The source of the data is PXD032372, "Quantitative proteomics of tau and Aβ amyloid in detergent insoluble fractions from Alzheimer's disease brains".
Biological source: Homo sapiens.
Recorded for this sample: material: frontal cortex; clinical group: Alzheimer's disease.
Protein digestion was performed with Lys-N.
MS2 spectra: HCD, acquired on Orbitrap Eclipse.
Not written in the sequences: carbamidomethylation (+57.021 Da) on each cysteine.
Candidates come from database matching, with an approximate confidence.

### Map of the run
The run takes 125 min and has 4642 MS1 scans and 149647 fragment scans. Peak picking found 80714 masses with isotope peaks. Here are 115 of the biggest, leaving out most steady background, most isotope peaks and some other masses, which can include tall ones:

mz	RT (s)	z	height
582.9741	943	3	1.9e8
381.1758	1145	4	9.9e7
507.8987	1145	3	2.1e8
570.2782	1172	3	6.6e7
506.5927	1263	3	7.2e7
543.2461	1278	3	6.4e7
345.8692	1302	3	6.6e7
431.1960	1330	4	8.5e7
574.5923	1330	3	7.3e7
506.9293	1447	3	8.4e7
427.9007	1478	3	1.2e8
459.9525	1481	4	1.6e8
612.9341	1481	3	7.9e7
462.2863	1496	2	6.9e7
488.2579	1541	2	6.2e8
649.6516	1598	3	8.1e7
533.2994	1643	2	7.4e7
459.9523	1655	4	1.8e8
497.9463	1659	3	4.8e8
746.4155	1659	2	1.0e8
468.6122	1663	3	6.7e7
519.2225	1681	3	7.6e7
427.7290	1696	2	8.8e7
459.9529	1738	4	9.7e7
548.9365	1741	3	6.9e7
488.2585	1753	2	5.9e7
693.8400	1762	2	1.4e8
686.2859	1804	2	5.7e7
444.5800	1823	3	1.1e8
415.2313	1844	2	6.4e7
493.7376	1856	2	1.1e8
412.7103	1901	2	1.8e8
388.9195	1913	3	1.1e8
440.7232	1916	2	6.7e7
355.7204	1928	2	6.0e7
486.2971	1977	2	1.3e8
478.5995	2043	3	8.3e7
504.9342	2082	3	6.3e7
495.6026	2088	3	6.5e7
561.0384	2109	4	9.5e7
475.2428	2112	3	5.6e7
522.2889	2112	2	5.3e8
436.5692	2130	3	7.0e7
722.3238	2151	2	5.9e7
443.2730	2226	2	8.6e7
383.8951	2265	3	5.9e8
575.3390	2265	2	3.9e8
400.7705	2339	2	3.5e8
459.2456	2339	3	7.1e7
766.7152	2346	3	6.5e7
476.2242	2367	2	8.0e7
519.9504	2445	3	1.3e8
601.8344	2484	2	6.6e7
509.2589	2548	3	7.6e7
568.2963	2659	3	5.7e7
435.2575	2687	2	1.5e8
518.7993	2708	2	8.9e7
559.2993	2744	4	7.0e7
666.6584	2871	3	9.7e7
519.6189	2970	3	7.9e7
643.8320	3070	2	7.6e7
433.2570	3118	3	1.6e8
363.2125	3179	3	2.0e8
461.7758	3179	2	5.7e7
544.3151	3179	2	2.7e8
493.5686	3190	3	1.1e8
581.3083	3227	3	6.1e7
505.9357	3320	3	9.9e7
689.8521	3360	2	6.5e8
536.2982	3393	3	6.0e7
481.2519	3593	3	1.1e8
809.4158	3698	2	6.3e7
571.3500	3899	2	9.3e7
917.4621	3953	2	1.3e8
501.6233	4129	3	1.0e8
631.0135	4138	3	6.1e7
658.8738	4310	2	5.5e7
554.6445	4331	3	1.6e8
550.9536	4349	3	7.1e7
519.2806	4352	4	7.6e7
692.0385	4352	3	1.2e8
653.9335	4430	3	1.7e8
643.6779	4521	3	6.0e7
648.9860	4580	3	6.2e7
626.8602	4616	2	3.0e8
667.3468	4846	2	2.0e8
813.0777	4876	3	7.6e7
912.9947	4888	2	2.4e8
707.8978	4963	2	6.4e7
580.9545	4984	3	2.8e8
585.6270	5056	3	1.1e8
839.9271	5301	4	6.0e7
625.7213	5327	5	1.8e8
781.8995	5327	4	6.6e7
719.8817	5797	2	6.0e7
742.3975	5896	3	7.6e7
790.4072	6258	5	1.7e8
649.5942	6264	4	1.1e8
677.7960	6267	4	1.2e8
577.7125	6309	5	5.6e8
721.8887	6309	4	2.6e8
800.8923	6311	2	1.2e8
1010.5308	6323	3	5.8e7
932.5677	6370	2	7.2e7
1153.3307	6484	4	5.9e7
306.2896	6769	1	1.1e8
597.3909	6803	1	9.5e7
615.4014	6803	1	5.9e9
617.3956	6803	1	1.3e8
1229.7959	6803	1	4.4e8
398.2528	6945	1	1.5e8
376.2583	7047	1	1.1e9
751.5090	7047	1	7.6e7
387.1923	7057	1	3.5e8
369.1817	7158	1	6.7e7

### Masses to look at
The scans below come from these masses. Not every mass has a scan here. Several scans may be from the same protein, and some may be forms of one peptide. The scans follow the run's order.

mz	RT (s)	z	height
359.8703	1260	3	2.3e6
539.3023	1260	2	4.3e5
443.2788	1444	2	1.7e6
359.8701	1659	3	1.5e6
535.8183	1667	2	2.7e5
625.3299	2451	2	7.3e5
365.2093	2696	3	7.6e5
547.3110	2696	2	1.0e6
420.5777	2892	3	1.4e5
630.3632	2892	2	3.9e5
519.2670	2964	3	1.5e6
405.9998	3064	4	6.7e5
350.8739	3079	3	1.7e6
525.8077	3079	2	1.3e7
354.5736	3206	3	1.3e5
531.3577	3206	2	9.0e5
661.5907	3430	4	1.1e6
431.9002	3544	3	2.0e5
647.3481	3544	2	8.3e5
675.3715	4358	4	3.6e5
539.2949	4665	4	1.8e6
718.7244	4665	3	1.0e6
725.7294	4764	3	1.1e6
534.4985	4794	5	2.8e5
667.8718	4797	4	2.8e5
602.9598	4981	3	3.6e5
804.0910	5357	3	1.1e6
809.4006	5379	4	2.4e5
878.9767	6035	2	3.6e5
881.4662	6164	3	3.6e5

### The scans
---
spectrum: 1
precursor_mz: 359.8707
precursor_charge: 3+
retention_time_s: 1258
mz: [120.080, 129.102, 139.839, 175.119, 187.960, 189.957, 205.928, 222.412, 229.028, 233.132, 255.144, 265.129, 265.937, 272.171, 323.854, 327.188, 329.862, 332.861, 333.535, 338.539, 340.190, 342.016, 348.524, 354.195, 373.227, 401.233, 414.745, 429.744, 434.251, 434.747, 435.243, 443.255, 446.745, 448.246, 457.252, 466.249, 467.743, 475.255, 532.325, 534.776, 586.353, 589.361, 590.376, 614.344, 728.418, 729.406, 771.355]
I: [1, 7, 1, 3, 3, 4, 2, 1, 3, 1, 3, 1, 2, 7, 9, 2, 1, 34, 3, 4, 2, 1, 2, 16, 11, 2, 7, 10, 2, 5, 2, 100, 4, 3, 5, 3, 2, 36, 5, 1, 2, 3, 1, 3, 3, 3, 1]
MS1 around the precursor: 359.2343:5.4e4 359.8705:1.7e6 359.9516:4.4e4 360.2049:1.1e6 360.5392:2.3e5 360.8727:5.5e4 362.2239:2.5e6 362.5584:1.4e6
Fragment assignments: 175.119 = y1 | 272.171 = y2 | 532.325 = y4 | 373.227 = y6^2 | 446.745 = y7^2 | 475.255 = y8^2 | 255.144 = y2-NH3 | 728.418 = y6-NH3 | 414.745 = y7-CH4SO^2 | 443.255 = y8-CH4SO^2 | 265.129 = b5-NH3^2 | 338.539 = parent-CH4SO^3 | 354.195 = parent-NH3^3 | 120.080 = imm(F)
Proposed sequence: KGM[Oxidation]GRFIPR (99%)

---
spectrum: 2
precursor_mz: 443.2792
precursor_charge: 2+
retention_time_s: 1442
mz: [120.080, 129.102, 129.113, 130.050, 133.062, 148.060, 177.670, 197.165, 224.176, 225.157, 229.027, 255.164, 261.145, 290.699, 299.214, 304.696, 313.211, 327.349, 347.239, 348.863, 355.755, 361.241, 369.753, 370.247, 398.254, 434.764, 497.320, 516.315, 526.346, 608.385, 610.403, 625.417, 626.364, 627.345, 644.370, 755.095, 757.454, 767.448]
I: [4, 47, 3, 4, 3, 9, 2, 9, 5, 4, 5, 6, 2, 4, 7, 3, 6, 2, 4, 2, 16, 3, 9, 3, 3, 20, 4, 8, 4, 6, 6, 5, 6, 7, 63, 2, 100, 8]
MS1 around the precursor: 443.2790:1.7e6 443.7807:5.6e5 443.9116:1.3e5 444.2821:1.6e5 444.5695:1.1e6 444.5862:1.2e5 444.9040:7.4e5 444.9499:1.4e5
Fragment assignments: 148.060 = y1 | 261.145 = y2 | 516.315 = y4 | 644.370 = y5 | 757.454 = y6 | 370.247 = b3 | 526.346 = b4 | 625.417 = b5 | 313.211 = b5^2 | 369.753 = b6^2 | 130.050 = y1-H2O | 626.364 = y5-H2O | 627.345 = y5-NH3 | 224.176 = b2-H2O | 225.157 = b2-NH3 | 255.164 = b4-NH3^2 | 608.385 = b5-NH3 | 304.696 = b5-NH3^2 | 361.241 = b6-NH3^2 | 434.764 = parent-NH3^2 | 398.254 = LQR internal | 497.320 = LQRV internal | 129.113 = imm(R)
Proposed sequence: KLQRVLE (95%)

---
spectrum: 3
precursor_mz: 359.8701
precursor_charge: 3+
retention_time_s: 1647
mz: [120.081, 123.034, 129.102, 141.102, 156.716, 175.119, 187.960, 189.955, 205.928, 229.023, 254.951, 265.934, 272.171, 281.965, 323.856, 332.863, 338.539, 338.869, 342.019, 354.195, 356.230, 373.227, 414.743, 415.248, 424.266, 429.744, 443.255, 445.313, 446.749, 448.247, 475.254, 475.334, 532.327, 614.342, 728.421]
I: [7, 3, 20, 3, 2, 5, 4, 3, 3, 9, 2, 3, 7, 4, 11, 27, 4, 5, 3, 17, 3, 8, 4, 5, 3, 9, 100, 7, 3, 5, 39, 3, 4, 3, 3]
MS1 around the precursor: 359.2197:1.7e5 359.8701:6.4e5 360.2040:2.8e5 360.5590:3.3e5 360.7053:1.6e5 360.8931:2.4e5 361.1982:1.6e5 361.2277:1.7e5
Same precursor as scan 1, but 6 min later. Shared peaks include that scan's y1, y2, y4, y6^2, y7^2 and y8^2.
Fragment assignments: 175.119 = y1 | 272.171 = y2 | 532.327 = y4 | 373.227 = y6^2 | 446.749 = y7^2 | 475.254 = y8^2 | 728.421 = y6-NH3 | 414.743 = y7-CH4SO^2 | 443.255 = y8-CH4SO^2 | 338.539 = parent-CH4SO^3 | 354.195 = parent-NH3^3 | 120.081 = imm(F)
Proposed sequence: KGM[Oxidation]GRFIPR (99%)

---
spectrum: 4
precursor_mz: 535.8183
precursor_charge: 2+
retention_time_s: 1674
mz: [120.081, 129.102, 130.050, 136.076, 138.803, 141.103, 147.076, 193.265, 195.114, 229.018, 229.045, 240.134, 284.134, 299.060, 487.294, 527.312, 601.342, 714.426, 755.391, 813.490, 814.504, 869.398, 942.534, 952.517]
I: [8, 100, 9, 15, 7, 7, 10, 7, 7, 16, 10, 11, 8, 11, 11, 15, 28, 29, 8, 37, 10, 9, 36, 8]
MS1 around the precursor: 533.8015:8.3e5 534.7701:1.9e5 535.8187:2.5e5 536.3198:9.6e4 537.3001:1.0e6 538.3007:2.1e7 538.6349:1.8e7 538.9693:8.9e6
Fragment assignments: 147.076 = y1 | 487.294 = y4 | 601.342 = y5 | 714.426 = y6 | 813.490 = y7 | 942.534 = y8 | 130.050 = y1-NH3 | 240.134 = b2-H2O | 527.312 = parent-NH3^2
Proposed sequence: KEVLNARIQ (99%)

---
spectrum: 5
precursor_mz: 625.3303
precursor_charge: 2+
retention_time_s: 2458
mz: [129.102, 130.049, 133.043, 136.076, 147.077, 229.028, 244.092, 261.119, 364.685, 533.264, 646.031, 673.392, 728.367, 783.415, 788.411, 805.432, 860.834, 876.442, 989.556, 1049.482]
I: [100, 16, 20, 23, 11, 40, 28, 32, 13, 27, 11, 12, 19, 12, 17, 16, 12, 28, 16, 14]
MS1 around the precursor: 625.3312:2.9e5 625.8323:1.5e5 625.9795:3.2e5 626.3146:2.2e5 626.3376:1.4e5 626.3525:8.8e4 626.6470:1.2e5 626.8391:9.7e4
Fragment assignments: 147.077 = y1 | 261.119 = y2 | 805.432 = b7 | 876.442 = b8 | 989.556 = b9 | 130.049 = y1-NH3 | 244.092 = y2-NH3 | 136.076 = imm(Y)
Proposed sequence: KQYTGINAINQ (90%)

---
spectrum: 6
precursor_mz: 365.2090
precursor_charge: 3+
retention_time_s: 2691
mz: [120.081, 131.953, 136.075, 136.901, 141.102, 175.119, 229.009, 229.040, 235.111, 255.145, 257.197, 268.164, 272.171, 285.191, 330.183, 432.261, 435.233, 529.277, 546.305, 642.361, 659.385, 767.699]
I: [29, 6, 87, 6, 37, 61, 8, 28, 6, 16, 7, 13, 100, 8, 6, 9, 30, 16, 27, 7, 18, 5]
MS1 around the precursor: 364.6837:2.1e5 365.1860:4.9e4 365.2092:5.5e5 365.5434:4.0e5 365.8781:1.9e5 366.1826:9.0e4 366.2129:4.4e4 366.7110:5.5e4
Fragment assignments: 175.119 = y1 | 272.171 = y2 | 435.233 = y3 | 285.191 = b2 | 432.261 = b3 | 546.305 = b4 | 659.385 = b5 | 255.145 = y2-NH3 | 268.164 = b2-NH3 | 529.277 = b4-NH3 | 642.361 = b5-NH3 | 257.197 = a2 | 120.081 = imm(F) | 136.075 = imm(Y)
Proposed sequence: [Carbamyl]-KIFNLYPR (85%)

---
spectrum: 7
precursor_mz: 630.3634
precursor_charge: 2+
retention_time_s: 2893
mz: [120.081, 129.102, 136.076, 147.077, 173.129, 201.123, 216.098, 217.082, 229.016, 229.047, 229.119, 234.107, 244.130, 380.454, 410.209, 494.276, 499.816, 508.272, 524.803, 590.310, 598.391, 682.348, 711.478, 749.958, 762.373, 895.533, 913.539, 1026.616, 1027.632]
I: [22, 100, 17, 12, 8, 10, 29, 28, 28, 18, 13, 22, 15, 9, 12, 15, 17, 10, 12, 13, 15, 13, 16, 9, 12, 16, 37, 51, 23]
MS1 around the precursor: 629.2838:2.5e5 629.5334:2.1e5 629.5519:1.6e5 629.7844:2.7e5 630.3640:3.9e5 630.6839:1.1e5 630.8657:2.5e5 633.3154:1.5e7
Fragment assignments: 234.107 = y2 | 598.391 = b5 | 711.478 = b6 | 913.539 = b8 | 1026.616 = b9 | 216.098 = y2-H2O | 217.082 = y2-NH3 | 895.533 = b8-H2O
Proposed sequence: KKIEVLDSLQS (90%)

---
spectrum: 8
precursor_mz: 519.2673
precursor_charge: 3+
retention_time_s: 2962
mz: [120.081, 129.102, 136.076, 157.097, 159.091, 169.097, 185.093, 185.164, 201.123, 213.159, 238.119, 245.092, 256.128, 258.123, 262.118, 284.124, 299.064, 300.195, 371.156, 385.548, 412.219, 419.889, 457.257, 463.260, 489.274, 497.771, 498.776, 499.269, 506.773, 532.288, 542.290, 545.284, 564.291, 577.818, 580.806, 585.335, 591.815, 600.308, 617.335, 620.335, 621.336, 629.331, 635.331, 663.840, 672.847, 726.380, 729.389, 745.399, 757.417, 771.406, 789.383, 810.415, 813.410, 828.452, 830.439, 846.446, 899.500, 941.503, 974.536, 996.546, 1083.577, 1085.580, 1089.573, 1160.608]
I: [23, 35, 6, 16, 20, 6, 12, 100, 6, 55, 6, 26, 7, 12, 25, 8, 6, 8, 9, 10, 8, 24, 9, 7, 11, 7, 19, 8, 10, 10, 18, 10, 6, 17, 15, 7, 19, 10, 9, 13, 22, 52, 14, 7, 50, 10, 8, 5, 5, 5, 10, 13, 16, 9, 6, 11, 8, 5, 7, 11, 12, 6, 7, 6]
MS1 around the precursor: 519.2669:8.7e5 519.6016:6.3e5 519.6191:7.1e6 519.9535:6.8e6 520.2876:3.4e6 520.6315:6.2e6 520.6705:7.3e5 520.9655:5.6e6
Fragment assignments: 489.274 = y4 | 617.335 = y5 | 789.383 = y7 | 620.335 = b6 | 600.308 = y5-NH3 | 120.081 = imm(F) | 136.076 = imm(Y)
Proposed sequence: KSAIYGFGDQSNLR (90%)
Probably mixed in: VLSPADKTNVKAAWG/3 at m/z 519.62, with 213.159 = b2 | 262.118 = y2 | 300.195 = b3 | 532.288 = y5 | 745.399 = y7 | 846.446 = y8 | 974.536 = y9 | 1089.573 = y10 | 1160.608 = y11

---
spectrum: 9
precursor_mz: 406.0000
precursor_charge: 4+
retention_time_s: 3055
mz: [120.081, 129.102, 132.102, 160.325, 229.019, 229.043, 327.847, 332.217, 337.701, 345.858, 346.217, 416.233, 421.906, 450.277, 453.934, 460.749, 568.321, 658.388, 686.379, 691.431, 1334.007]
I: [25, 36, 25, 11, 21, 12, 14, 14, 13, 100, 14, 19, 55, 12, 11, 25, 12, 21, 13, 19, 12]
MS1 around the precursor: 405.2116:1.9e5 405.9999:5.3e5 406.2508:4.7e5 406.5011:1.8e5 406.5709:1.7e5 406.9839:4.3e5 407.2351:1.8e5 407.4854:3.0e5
Fragment assignments: 132.102 = y1 | 129.102 = b2^2 | 691.431 = b6 | 346.217 = b6^2 | 421.906 = b11^3 | 337.701 = b6-NH3^2
Proposed sequence: KKSIPHITSDRLLI (90%)

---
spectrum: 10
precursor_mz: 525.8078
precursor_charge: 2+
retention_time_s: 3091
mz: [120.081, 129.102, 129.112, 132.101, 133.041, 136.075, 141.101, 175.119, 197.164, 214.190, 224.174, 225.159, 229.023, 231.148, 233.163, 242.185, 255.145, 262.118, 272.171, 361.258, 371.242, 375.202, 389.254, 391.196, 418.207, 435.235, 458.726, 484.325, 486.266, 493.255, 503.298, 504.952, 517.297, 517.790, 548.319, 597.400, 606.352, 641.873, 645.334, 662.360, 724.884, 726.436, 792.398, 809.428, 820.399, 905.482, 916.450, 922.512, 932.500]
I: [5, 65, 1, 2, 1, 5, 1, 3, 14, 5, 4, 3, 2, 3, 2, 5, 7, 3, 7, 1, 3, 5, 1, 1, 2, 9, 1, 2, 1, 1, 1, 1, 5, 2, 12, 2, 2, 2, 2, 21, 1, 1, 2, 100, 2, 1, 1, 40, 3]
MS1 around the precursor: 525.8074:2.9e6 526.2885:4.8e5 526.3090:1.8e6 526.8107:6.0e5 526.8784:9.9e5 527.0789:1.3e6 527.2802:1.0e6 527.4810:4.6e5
Relative to scan 6, this peptide measures about 43.00 Da lighter. Recurring here: scan 6's y1, y2 and y3. Shifted by that mass: scan 6's b2 to 242.185, b3 to 389.254, b4 to 503.298.
Fragment assignments: 175.119 = y1 | 272.171 = y2 | 435.235 = y3 | 548.319 = y4 | 662.360 = y5 | 809.428 = y6 | 922.512 = y7 | 242.185 = b2 | 389.254 = b3 | 503.298 = b4 | 255.145 = y2-NH3 | 418.207 = y3-NH3 | 645.334 = y5-NH3 | 792.398 = y6-NH3 | 905.482 = y7-NH3 | 224.174 = b2-H2O | 225.159 = b2-NH3 | 371.242 = b3-H2O | 486.266 = b4-NH3 | 214.190 = a2 | 361.258 = a3 | 517.297 = parent-NH3^2 | 262.118 = FN internal | 375.202 = IFN internal | 391.196 = NLY internal | 120.081 = imm(F) | 129.112 = imm(R) | 136.075 = imm(Y)
Proposed sequence: KIFNLYPR (99%)

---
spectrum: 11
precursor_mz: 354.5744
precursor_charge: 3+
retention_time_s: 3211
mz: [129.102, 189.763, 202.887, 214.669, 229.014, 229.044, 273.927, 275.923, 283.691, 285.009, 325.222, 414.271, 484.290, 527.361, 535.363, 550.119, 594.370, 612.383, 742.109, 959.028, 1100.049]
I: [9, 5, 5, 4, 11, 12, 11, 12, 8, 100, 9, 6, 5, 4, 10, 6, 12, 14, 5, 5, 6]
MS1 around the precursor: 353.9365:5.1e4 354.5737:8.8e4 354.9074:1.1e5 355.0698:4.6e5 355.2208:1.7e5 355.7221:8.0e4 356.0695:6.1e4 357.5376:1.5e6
Fragment assignments: 414.271 = y4 | 527.361 = y5 | 325.222 = b3 | 535.363 = b5
Proposed sequence: KPVPLIGPKL (90%)

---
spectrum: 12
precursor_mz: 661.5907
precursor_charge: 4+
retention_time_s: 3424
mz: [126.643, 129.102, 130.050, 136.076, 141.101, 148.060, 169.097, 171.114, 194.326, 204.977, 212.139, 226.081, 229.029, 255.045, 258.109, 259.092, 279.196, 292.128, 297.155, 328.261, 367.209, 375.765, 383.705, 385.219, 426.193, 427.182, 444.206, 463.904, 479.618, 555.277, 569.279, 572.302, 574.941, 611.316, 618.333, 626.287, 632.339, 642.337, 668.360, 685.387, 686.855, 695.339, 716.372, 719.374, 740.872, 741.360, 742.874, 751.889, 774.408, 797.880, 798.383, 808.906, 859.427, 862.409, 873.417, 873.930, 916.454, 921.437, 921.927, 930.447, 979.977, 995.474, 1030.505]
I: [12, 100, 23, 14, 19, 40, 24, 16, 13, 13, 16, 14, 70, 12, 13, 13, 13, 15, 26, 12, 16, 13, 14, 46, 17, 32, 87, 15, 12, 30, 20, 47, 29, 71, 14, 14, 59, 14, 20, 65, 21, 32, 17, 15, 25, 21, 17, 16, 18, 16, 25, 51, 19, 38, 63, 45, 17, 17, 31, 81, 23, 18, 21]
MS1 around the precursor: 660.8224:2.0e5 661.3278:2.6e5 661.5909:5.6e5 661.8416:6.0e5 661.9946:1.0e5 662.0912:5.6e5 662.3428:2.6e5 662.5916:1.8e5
Fragment assignments: 148.060 = y1 | 444.206 = y4 | 572.302 = y5 | 685.387 = y6 | 385.219 = b3 | 611.316 = b5 | 995.474 = b9 | 695.339 = b13^2 | 463.904 = b13^3 | 751.889 = b14^2 | 808.906 = b15^2 | 873.417 = b16^2 | 930.447 = b17^2 | 979.977 = b18^2 | 130.050 = y1-H2O | 258.109 = y2-H2O | 259.092 = y2-NH3 | 426.193 = y4-H2O | 427.182 = y4-NH3 | 555.277 = y5-NH3 | 668.360 = y6-NH3 | 367.209 = b3-H2O | 297.155 = b5-H2O^2 | 742.874 = b14-H2O^2 | 921.437 = b17-H2O^2 | 921.927 = b17-NH3^2 | 141.101 = PA-CO internal | 169.097 = PA internal | 171.114 = LG internal
Proposed sequence: KQQPEPASELGHSLNENVLKPAQE (99%)

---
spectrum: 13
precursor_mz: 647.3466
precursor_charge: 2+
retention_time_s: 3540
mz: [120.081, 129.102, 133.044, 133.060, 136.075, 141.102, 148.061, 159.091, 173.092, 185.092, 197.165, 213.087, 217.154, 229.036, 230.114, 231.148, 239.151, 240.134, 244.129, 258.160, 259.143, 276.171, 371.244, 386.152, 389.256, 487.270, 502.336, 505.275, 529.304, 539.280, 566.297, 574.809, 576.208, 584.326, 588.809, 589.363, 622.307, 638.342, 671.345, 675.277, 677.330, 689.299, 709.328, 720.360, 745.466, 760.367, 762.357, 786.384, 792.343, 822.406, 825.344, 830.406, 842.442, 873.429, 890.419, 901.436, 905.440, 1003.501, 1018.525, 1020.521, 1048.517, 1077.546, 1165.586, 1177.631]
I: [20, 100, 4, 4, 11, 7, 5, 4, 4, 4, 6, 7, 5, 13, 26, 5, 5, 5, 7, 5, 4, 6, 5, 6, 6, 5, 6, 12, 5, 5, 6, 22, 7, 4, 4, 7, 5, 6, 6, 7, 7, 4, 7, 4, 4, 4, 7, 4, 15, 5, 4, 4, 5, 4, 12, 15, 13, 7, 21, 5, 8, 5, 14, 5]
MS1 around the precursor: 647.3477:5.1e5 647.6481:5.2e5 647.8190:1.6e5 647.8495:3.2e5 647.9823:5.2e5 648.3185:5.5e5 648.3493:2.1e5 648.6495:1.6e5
Fragment assignments: 217.154 = y2 | 677.330 = y6 | 792.343 = y7 | 905.440 = y8 | 1018.525 = y9 | 1165.586 = y10 | 276.171 = b2 | 389.256 = b3 | 502.336 = b4 | 745.466 = b6 | 1077.546 = b9 | 539.280 = b9^2 | 588.809 = b10^2 | 258.160 = b2-H2O | 259.143 = b2-NH3 | 371.244 = b3-H2O | 638.342 = parent-H2O^2 | 120.081 = imm(F) | 133.044 = imm(C(cam))
Proposed sequence: KFLIDKN[Deamidated]GCVV (95%)

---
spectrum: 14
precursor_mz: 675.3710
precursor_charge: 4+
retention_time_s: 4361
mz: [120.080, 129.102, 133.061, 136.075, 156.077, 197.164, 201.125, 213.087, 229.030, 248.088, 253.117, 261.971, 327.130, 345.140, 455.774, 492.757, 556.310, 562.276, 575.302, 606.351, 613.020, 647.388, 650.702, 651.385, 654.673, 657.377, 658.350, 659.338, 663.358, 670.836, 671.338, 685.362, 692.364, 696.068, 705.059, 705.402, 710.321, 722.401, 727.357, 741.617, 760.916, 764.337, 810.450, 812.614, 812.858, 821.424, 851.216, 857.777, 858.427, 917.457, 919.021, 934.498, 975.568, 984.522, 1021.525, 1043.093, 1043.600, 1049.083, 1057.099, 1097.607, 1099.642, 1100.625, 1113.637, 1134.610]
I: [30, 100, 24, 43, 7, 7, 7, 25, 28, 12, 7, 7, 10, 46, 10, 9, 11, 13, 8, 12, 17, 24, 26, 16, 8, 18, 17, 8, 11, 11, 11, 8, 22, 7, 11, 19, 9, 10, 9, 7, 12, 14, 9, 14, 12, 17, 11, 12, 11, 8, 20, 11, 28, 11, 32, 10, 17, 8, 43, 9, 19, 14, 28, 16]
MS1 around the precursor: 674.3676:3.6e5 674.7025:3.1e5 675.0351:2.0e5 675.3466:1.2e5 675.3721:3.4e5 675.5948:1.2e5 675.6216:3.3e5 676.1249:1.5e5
Fragment assignments: 133.061 = y1 | 248.088 = y2 | 345.140 = y3 | 556.310 = b9^2 | 919.021 = b15^2 | 613.020 = b15^3 | 975.568 = b16^2 | 650.702 = b16^3 | 1057.099 = b17^2 | 705.059 = b17^3 | 1113.637 = b18^2 | 327.130 = y3-H2O | 120.080 = b2-H2O^2 | 136.075 = imm(Y)
Proposed sequence: KQLQRELSQVLTQRQIYIQPDN (90%)

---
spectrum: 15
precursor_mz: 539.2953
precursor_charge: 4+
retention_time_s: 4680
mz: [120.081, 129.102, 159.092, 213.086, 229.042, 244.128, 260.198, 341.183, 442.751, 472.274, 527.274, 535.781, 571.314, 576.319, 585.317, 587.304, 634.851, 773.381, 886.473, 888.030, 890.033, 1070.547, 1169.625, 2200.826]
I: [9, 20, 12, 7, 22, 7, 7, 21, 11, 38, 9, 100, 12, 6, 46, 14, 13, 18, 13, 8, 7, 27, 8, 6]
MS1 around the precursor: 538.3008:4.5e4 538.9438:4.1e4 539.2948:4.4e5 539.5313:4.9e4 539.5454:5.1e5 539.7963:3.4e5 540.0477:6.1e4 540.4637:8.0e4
Fragment assignments: 260.198 = y2 | 472.274 = y4 | 587.304 = y5 | 773.381 = y6 | 886.473 = y7 | 442.751 = b9^2 | 1070.547 = b11 | 535.781 = b11^2 | 1169.625 = b12 | 585.317 = b12^2 | 634.851 = b13^2 | 527.274 = b11-NH3^2 | 576.319 = b12-H2O^2 | 213.086 = DP internal | 244.128 = DK internal | 341.183 = PDK internal | 159.092 = imm(W)
Proposed sequence: KGRIAVGSDADVVIWDPDKL (90%)

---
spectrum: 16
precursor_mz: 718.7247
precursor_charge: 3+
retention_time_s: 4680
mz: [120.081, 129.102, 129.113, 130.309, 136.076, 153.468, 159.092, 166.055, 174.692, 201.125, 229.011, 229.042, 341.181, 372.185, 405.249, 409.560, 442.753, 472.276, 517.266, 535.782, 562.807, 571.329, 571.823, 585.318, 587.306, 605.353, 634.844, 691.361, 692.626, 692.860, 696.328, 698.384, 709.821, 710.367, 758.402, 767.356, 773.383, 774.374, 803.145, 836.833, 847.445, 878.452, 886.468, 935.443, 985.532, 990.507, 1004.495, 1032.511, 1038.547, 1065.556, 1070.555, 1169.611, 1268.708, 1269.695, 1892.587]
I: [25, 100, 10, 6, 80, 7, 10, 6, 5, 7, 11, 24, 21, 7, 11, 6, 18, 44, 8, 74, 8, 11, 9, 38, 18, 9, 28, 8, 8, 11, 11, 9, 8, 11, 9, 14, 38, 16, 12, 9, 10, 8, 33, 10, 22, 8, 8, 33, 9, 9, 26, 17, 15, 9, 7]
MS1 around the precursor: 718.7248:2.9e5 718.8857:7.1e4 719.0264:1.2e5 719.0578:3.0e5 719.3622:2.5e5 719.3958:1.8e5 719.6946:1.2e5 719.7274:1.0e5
The same neutral mass as scan 15, at another charge and at about the same time. The peaks in common include that scan's b11^2, b12, b12^2, b13^2, y4, y5, y6 and y7.
Fragment assignments: 472.276 = y4 | 587.306 = y5 | 773.383 = y6 | 886.468 = y7 | 985.532 = y8 | 442.753 = b9^2 | 1070.555 = b11 | 535.782 = b11^2 | 1169.611 = b12 | 585.318 = b12^2 | 1268.708 = b13 | 634.844 = b13^2 | 341.181 = PDK internal | 129.113 = imm(R) | 159.092 = imm(W)
Proposed sequence: KGRIAVGSDADVVIWDPDKL (90%)

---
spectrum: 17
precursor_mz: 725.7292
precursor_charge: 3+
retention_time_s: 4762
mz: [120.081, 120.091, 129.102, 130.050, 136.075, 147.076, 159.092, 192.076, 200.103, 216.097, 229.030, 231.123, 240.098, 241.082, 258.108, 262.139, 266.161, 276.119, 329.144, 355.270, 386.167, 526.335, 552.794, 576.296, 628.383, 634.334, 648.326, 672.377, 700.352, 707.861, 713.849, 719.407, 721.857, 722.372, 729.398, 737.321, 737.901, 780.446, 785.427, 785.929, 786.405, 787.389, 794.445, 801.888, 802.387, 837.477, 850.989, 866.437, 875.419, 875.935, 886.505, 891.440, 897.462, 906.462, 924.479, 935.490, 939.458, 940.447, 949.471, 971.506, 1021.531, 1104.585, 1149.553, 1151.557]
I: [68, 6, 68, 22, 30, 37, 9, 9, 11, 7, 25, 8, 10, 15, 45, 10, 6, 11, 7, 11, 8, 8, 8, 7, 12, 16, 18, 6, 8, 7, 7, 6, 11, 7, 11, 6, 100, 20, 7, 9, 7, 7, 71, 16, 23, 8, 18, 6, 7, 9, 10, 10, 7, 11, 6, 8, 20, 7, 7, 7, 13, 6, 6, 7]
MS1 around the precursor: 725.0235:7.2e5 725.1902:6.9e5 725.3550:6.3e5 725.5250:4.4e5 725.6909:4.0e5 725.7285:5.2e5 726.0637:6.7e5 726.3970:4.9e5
Fragment assignments: 147.076 = y1 | 276.119 = y2 | 526.335 = b6 | 737.901 = b15^2 | 794.445 = b16^2 | 850.989 = b17^2 | 886.505 = b18^2 | 130.050 = y1-NH3 | 258.108 = y2-H2O | 386.167 = y3-H2O | 729.398 = b15-NH3^2 | 785.929 = b16-NH3^2 | 329.144 = AQE internal
Proposed sequence: KGLGAVILVHAENGDLIAQEQ (90%)

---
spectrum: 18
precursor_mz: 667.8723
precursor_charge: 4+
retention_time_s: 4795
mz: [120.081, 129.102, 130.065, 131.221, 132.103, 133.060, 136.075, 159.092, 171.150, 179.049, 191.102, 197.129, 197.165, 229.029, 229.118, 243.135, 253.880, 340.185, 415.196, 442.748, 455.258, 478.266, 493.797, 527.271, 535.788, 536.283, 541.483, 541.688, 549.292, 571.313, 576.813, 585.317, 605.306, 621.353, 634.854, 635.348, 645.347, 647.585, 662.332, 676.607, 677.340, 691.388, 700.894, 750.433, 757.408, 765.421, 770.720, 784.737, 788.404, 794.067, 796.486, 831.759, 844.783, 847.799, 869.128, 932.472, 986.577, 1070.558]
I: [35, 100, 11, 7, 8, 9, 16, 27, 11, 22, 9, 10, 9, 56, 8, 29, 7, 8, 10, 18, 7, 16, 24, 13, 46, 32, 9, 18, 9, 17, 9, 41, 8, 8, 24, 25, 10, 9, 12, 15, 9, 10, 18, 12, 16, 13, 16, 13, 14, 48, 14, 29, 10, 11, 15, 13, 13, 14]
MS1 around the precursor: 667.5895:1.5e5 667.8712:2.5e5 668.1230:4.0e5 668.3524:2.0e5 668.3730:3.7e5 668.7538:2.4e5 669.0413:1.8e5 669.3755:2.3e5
Relative to scan 16, the neutral mass is about 514.31 Da heavier. Shared peaks include that scan's b9^2, b11, b11^2, b12^2 and b13^2. Shifted by that mass: that scan's y4 to 986.577 (y9 here).
Fragment assignments: 191.102 = y2 | 986.577 = y9 | 493.797 = y9^2 | 700.894 = y12^2 | 750.433 = y13^2 | 442.748 = b9^2 | 478.266 = b10^2 | 1070.558 = b11 | 535.788 = b11^2 | 585.317 = b12^2 | 634.854 = b13^2 | 691.388 = b14^2 | 635.348 = y11-H2O^2 | 527.271 = b11-NH3^2 | 576.813 = b12-NH3^2 | 415.196 = IWD internal | 159.092 = imm(W)
Proposed sequence: KGRIAVGSDADVVIWDPDKLKTITA (90%)

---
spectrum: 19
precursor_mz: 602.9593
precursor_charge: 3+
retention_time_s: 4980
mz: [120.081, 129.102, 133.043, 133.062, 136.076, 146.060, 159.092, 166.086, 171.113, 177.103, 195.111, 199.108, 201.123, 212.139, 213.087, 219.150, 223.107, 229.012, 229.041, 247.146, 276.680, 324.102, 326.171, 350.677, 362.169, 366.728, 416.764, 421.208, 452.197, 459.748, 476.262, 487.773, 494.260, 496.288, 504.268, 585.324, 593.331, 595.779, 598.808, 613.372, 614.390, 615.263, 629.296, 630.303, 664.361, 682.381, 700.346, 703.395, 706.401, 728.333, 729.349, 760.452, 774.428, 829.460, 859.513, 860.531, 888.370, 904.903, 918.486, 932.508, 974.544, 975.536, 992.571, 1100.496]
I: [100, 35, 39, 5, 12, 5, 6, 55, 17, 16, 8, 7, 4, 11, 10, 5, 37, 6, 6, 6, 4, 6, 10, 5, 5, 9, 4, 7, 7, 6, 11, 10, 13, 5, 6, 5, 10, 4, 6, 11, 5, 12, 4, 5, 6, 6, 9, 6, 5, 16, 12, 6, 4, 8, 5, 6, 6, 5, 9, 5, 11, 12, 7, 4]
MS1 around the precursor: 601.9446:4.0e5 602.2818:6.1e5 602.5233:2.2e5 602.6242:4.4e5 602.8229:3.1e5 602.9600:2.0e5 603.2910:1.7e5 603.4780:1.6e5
Fragment assignments: 494.260 = y4 | 593.331 = y5 | 706.401 = y6 | 918.486 = y8 | 459.748 = y8^2 | 452.197 = b3 | 615.263 = b4 | 728.333 = b5 | 888.370 = b6 | 700.346 = a5 | 326.171 = PDI internal | 120.081 = imm(F) | 133.043 = imm(C(cam)) | 136.076 = imm(Y)
Proposed sequence: KYCYICPDIVKEFA isolated at M+1 (98%)

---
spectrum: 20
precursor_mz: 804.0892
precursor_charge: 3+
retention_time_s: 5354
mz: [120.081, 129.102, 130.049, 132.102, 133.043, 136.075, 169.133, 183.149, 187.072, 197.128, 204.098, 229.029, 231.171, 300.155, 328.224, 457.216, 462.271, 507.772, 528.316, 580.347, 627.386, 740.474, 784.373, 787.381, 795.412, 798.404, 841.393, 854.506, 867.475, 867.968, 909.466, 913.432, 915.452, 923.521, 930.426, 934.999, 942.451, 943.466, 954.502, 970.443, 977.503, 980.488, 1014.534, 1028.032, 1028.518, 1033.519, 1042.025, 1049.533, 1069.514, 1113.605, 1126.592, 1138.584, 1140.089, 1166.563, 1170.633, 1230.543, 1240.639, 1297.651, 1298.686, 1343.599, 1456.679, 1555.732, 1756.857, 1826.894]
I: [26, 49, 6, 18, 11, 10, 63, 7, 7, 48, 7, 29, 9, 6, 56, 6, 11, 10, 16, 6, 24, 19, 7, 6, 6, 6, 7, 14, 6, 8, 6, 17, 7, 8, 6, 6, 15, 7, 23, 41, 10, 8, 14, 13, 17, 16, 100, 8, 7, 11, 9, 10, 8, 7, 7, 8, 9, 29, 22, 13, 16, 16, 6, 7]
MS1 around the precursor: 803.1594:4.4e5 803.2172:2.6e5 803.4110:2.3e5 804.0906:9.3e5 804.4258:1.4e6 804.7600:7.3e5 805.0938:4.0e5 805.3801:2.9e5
Fragment assignments: 132.102 = y1 | 231.171 = y2 | 328.224 = y3 | 1240.639 = y10 | 1297.651 = y11 | 528.316 = b5 | 627.386 = b6 | 740.474 = b7 | 854.506 = b8 | 1014.534 = b9 | 507.772 = b9^2 | 1113.605 = b10 | 1170.633 = b11 | 867.475 = b15^2 | 977.503 = b17^2 | 1042.025 = b18^2 | 1140.089 = b20^2 | 120.081 = b2-H2O^2 | 1033.519 = b18-NH3^2 | 798.404 = parent-NH3^3 | 169.133 = PV-CO internal | 187.072 = GE internal | 197.128 = PV internal | 133.043 = imm(C(cam)) | 136.075 = imm(Y)
Proposed sequence: KQATVVLNCVGPYRFYGEPVI (98%)

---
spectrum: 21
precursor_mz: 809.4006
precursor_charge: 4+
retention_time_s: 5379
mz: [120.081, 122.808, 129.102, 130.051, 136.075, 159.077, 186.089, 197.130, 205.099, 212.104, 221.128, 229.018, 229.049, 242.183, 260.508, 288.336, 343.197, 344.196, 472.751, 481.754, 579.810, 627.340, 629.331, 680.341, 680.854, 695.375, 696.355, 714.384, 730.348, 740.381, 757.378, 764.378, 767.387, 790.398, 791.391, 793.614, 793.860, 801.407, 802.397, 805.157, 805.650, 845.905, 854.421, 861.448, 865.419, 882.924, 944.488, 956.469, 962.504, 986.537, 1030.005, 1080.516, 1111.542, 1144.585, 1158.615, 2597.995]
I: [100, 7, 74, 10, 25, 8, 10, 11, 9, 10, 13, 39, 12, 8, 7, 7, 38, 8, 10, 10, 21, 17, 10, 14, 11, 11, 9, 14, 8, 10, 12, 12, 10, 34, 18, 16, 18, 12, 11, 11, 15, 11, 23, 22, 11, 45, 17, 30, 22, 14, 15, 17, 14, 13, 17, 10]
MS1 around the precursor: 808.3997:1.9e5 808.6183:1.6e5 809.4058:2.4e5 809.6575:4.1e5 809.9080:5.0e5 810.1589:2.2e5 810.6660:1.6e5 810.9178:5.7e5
Fragment assignments: 343.197 = y3 | 986.537 = y9 | 1144.585 = y11 | 680.341 = y13^2 | 790.398 = y15^2 | 854.421 = y16^2 | 882.924 = y17^2 | 956.469 = y18^2 | 1030.005 = y19^2 | 1080.516 = y20^2 | 627.340 = b6 | 714.384 = b7 | 861.448 = b8 | 962.504 = b9 | 481.754 = b9^2 | 845.905 = y16-NH3^2 | 120.081 = b2-H2O^2 | 696.355 = b7-H2O | 944.488 = b9-H2O | 472.751 = b9-H2O^2 | 1158.615 = b11-H2O | 579.810 = b11-H2O^2 | 805.157 = parent-NH3^4 | 159.077 = AS internal | 186.089 = GQ internal | 205.099 = FG internal | 212.104 = PN internal | 136.075 = imm(Y)
Proposed sequence: KQIDAASFTLTFFGQGYSQGTGTDKNKPNI (90%)

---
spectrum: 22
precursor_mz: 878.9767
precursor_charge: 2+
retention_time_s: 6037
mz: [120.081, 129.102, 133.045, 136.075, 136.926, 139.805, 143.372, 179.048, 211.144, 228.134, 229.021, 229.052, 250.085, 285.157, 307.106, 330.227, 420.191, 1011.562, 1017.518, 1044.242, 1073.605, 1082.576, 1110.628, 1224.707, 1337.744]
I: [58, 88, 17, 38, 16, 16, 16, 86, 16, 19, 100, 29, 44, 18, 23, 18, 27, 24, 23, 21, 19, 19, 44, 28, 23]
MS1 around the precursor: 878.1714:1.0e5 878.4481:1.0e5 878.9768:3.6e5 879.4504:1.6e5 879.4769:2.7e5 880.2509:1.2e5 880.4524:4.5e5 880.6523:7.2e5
Fragment assignments: 179.048 = y1 | 250.085 = y2 | 307.106 = y3 | 420.191 = y4 | 1011.562 = b9 | 1110.628 = b10 | 1337.744 = b12 | 285.157 = NIG internal
Proposed sequence: KLQPIALSCVLNIGAC (90%)

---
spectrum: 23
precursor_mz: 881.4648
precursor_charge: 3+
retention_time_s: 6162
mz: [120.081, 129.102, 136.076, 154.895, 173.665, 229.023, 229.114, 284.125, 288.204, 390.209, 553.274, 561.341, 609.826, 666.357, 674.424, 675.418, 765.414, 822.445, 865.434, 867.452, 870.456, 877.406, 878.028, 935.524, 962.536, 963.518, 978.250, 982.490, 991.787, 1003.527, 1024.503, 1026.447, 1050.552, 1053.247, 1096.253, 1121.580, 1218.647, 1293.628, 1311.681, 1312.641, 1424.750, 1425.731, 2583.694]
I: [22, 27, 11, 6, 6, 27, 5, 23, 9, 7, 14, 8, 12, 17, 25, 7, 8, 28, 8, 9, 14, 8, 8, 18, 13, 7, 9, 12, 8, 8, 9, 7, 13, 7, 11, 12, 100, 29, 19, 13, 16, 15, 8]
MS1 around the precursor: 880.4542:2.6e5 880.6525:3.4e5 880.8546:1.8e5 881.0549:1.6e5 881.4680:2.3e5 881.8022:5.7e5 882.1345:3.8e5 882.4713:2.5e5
Fragment assignments: 390.209 = y3 | 553.274 = y4 | 666.357 = y5 | 765.414 = y6 | 822.445 = y7 | 935.524 = y8 | 1050.552 = y9 | 1121.580 = y10 | 1218.647 = y11 | 609.826 = y11^2 | 561.341 = b5 | 674.424 = b6 | 962.536 = b10 | 1311.681 = b13 | 1424.750 = b14 | 1293.628 = b13-H2O | 284.125 = PAD internal | 120.081 = imm(F) | 136.076 = imm(Y)
Proposed sequence: KGVYIIGSSGFDSIPADLGVIYTRN (99%)

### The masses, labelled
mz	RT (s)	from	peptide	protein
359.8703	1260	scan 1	KGM[Oxidation]GRFIPR	CRMP1
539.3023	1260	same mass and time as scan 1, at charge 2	KGM[Oxidation]GRFIPR	CRMP1
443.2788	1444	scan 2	KLQRVLE	SCCPDH
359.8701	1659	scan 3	KGM[Oxidation]GRFIPR	CRMP1
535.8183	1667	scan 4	KEVLNARIQ	MFN2
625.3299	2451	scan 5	KQYTGINAINQ	ACTR3B (or a close relative)
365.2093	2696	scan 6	[Carbamyl]-KIFNLYPR	CRMP1 (or a close relative)
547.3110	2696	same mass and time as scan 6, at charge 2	[Carbamyl]-KIFNLYPR	CRMP1 (or a close relative)
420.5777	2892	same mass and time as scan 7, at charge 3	KKIEVLDSLQS	MFN2
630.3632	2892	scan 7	KKIEVLDSLQS	MFN2
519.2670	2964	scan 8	KSAIYGFGDQSNLR	SCCPDH
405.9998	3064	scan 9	KKSIPHITSDRLLI	CRMP1
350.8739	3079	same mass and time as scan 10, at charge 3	KIFNLYPR	CRMP1 (or a close relative)
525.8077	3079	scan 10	KIFNLYPR	CRMP1 (or a close relative)
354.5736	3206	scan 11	KPVPLIGPKL	SCCPDH
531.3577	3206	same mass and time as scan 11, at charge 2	KPVPLIGPKL	SCCPDH
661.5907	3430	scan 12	KQQPEPASELGHSLNENVLKPAQE	a variant or close relative of ARFGAP1
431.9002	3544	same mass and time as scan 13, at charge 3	KFLIDKN[Deamidated]GCVV	GPX4
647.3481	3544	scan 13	KFLIDKN[Deamidated]GCVV	GPX4
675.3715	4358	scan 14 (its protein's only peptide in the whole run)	KQLQRELSQVLTQRQIYIQPDN	CAPZB (rests on one peptide)
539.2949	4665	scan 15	KGRIAVGSDADVVIWDPDKL	CRMP1
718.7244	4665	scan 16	KGRIAVGSDADVVIWDPDKL	CRMP1
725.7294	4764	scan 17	KGLGAVILVHAENGDLIAQEQ	CRMP1
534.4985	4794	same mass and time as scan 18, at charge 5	KGRIAVGSDADVVIWDPDKLKTITA	CRMP1
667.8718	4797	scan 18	KGRIAVGSDADVVIWDPDKLKTITA	CRMP1
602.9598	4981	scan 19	KYCYICPDIVKEFA isolated at M+1	ACTR3B (or a close relative)
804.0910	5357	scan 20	KQATVVLNCVGPYRFYGEPVI	SCCPDH
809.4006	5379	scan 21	KQIDAASFTLTFFGQGYSQGTGTDKNKPNI	SCCPDH
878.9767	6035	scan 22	KLQPIALSCVLNIGAC	PPID
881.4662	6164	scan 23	KGVYIIGSSGFDSIPADLGVIYTRN	SCCPDH

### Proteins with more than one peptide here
- Scans 1, 3, 6, 9, 10, 15, 16, 17 and 18: 6 peptides of Dihydropyrimidinase-related protein 1 (CRMP1, Q14194). These scans cover residues 6-19, 189-209, 390-422 and 463-471 of its 572 residues. 1 of the peptides could also come from a close relative.
- Scans 2, 8, 11, 20, 21 and 23: 6 peptides of Saccharopine dehydrogenase-like oxidoreductase (SCCPDH, Q8NBX0). These scans cover residues 51-57, 90-110, 144-168, 198-211, 220-229 and 329-358 of its 429 residues.
- Scans 4 and 7: 2 peptides of Mitofusin-2 (MFN2, O95140). These scans cover residues 307-315 and 719-729 of its 757 residues.
- Scans 5 and 19: 2 peptides of Actin-related protein 3B (ACTR3B, Q9P1U1). These scans cover residues 230-243 and 254-264 of its 418 residues. Each could also come from a close relative.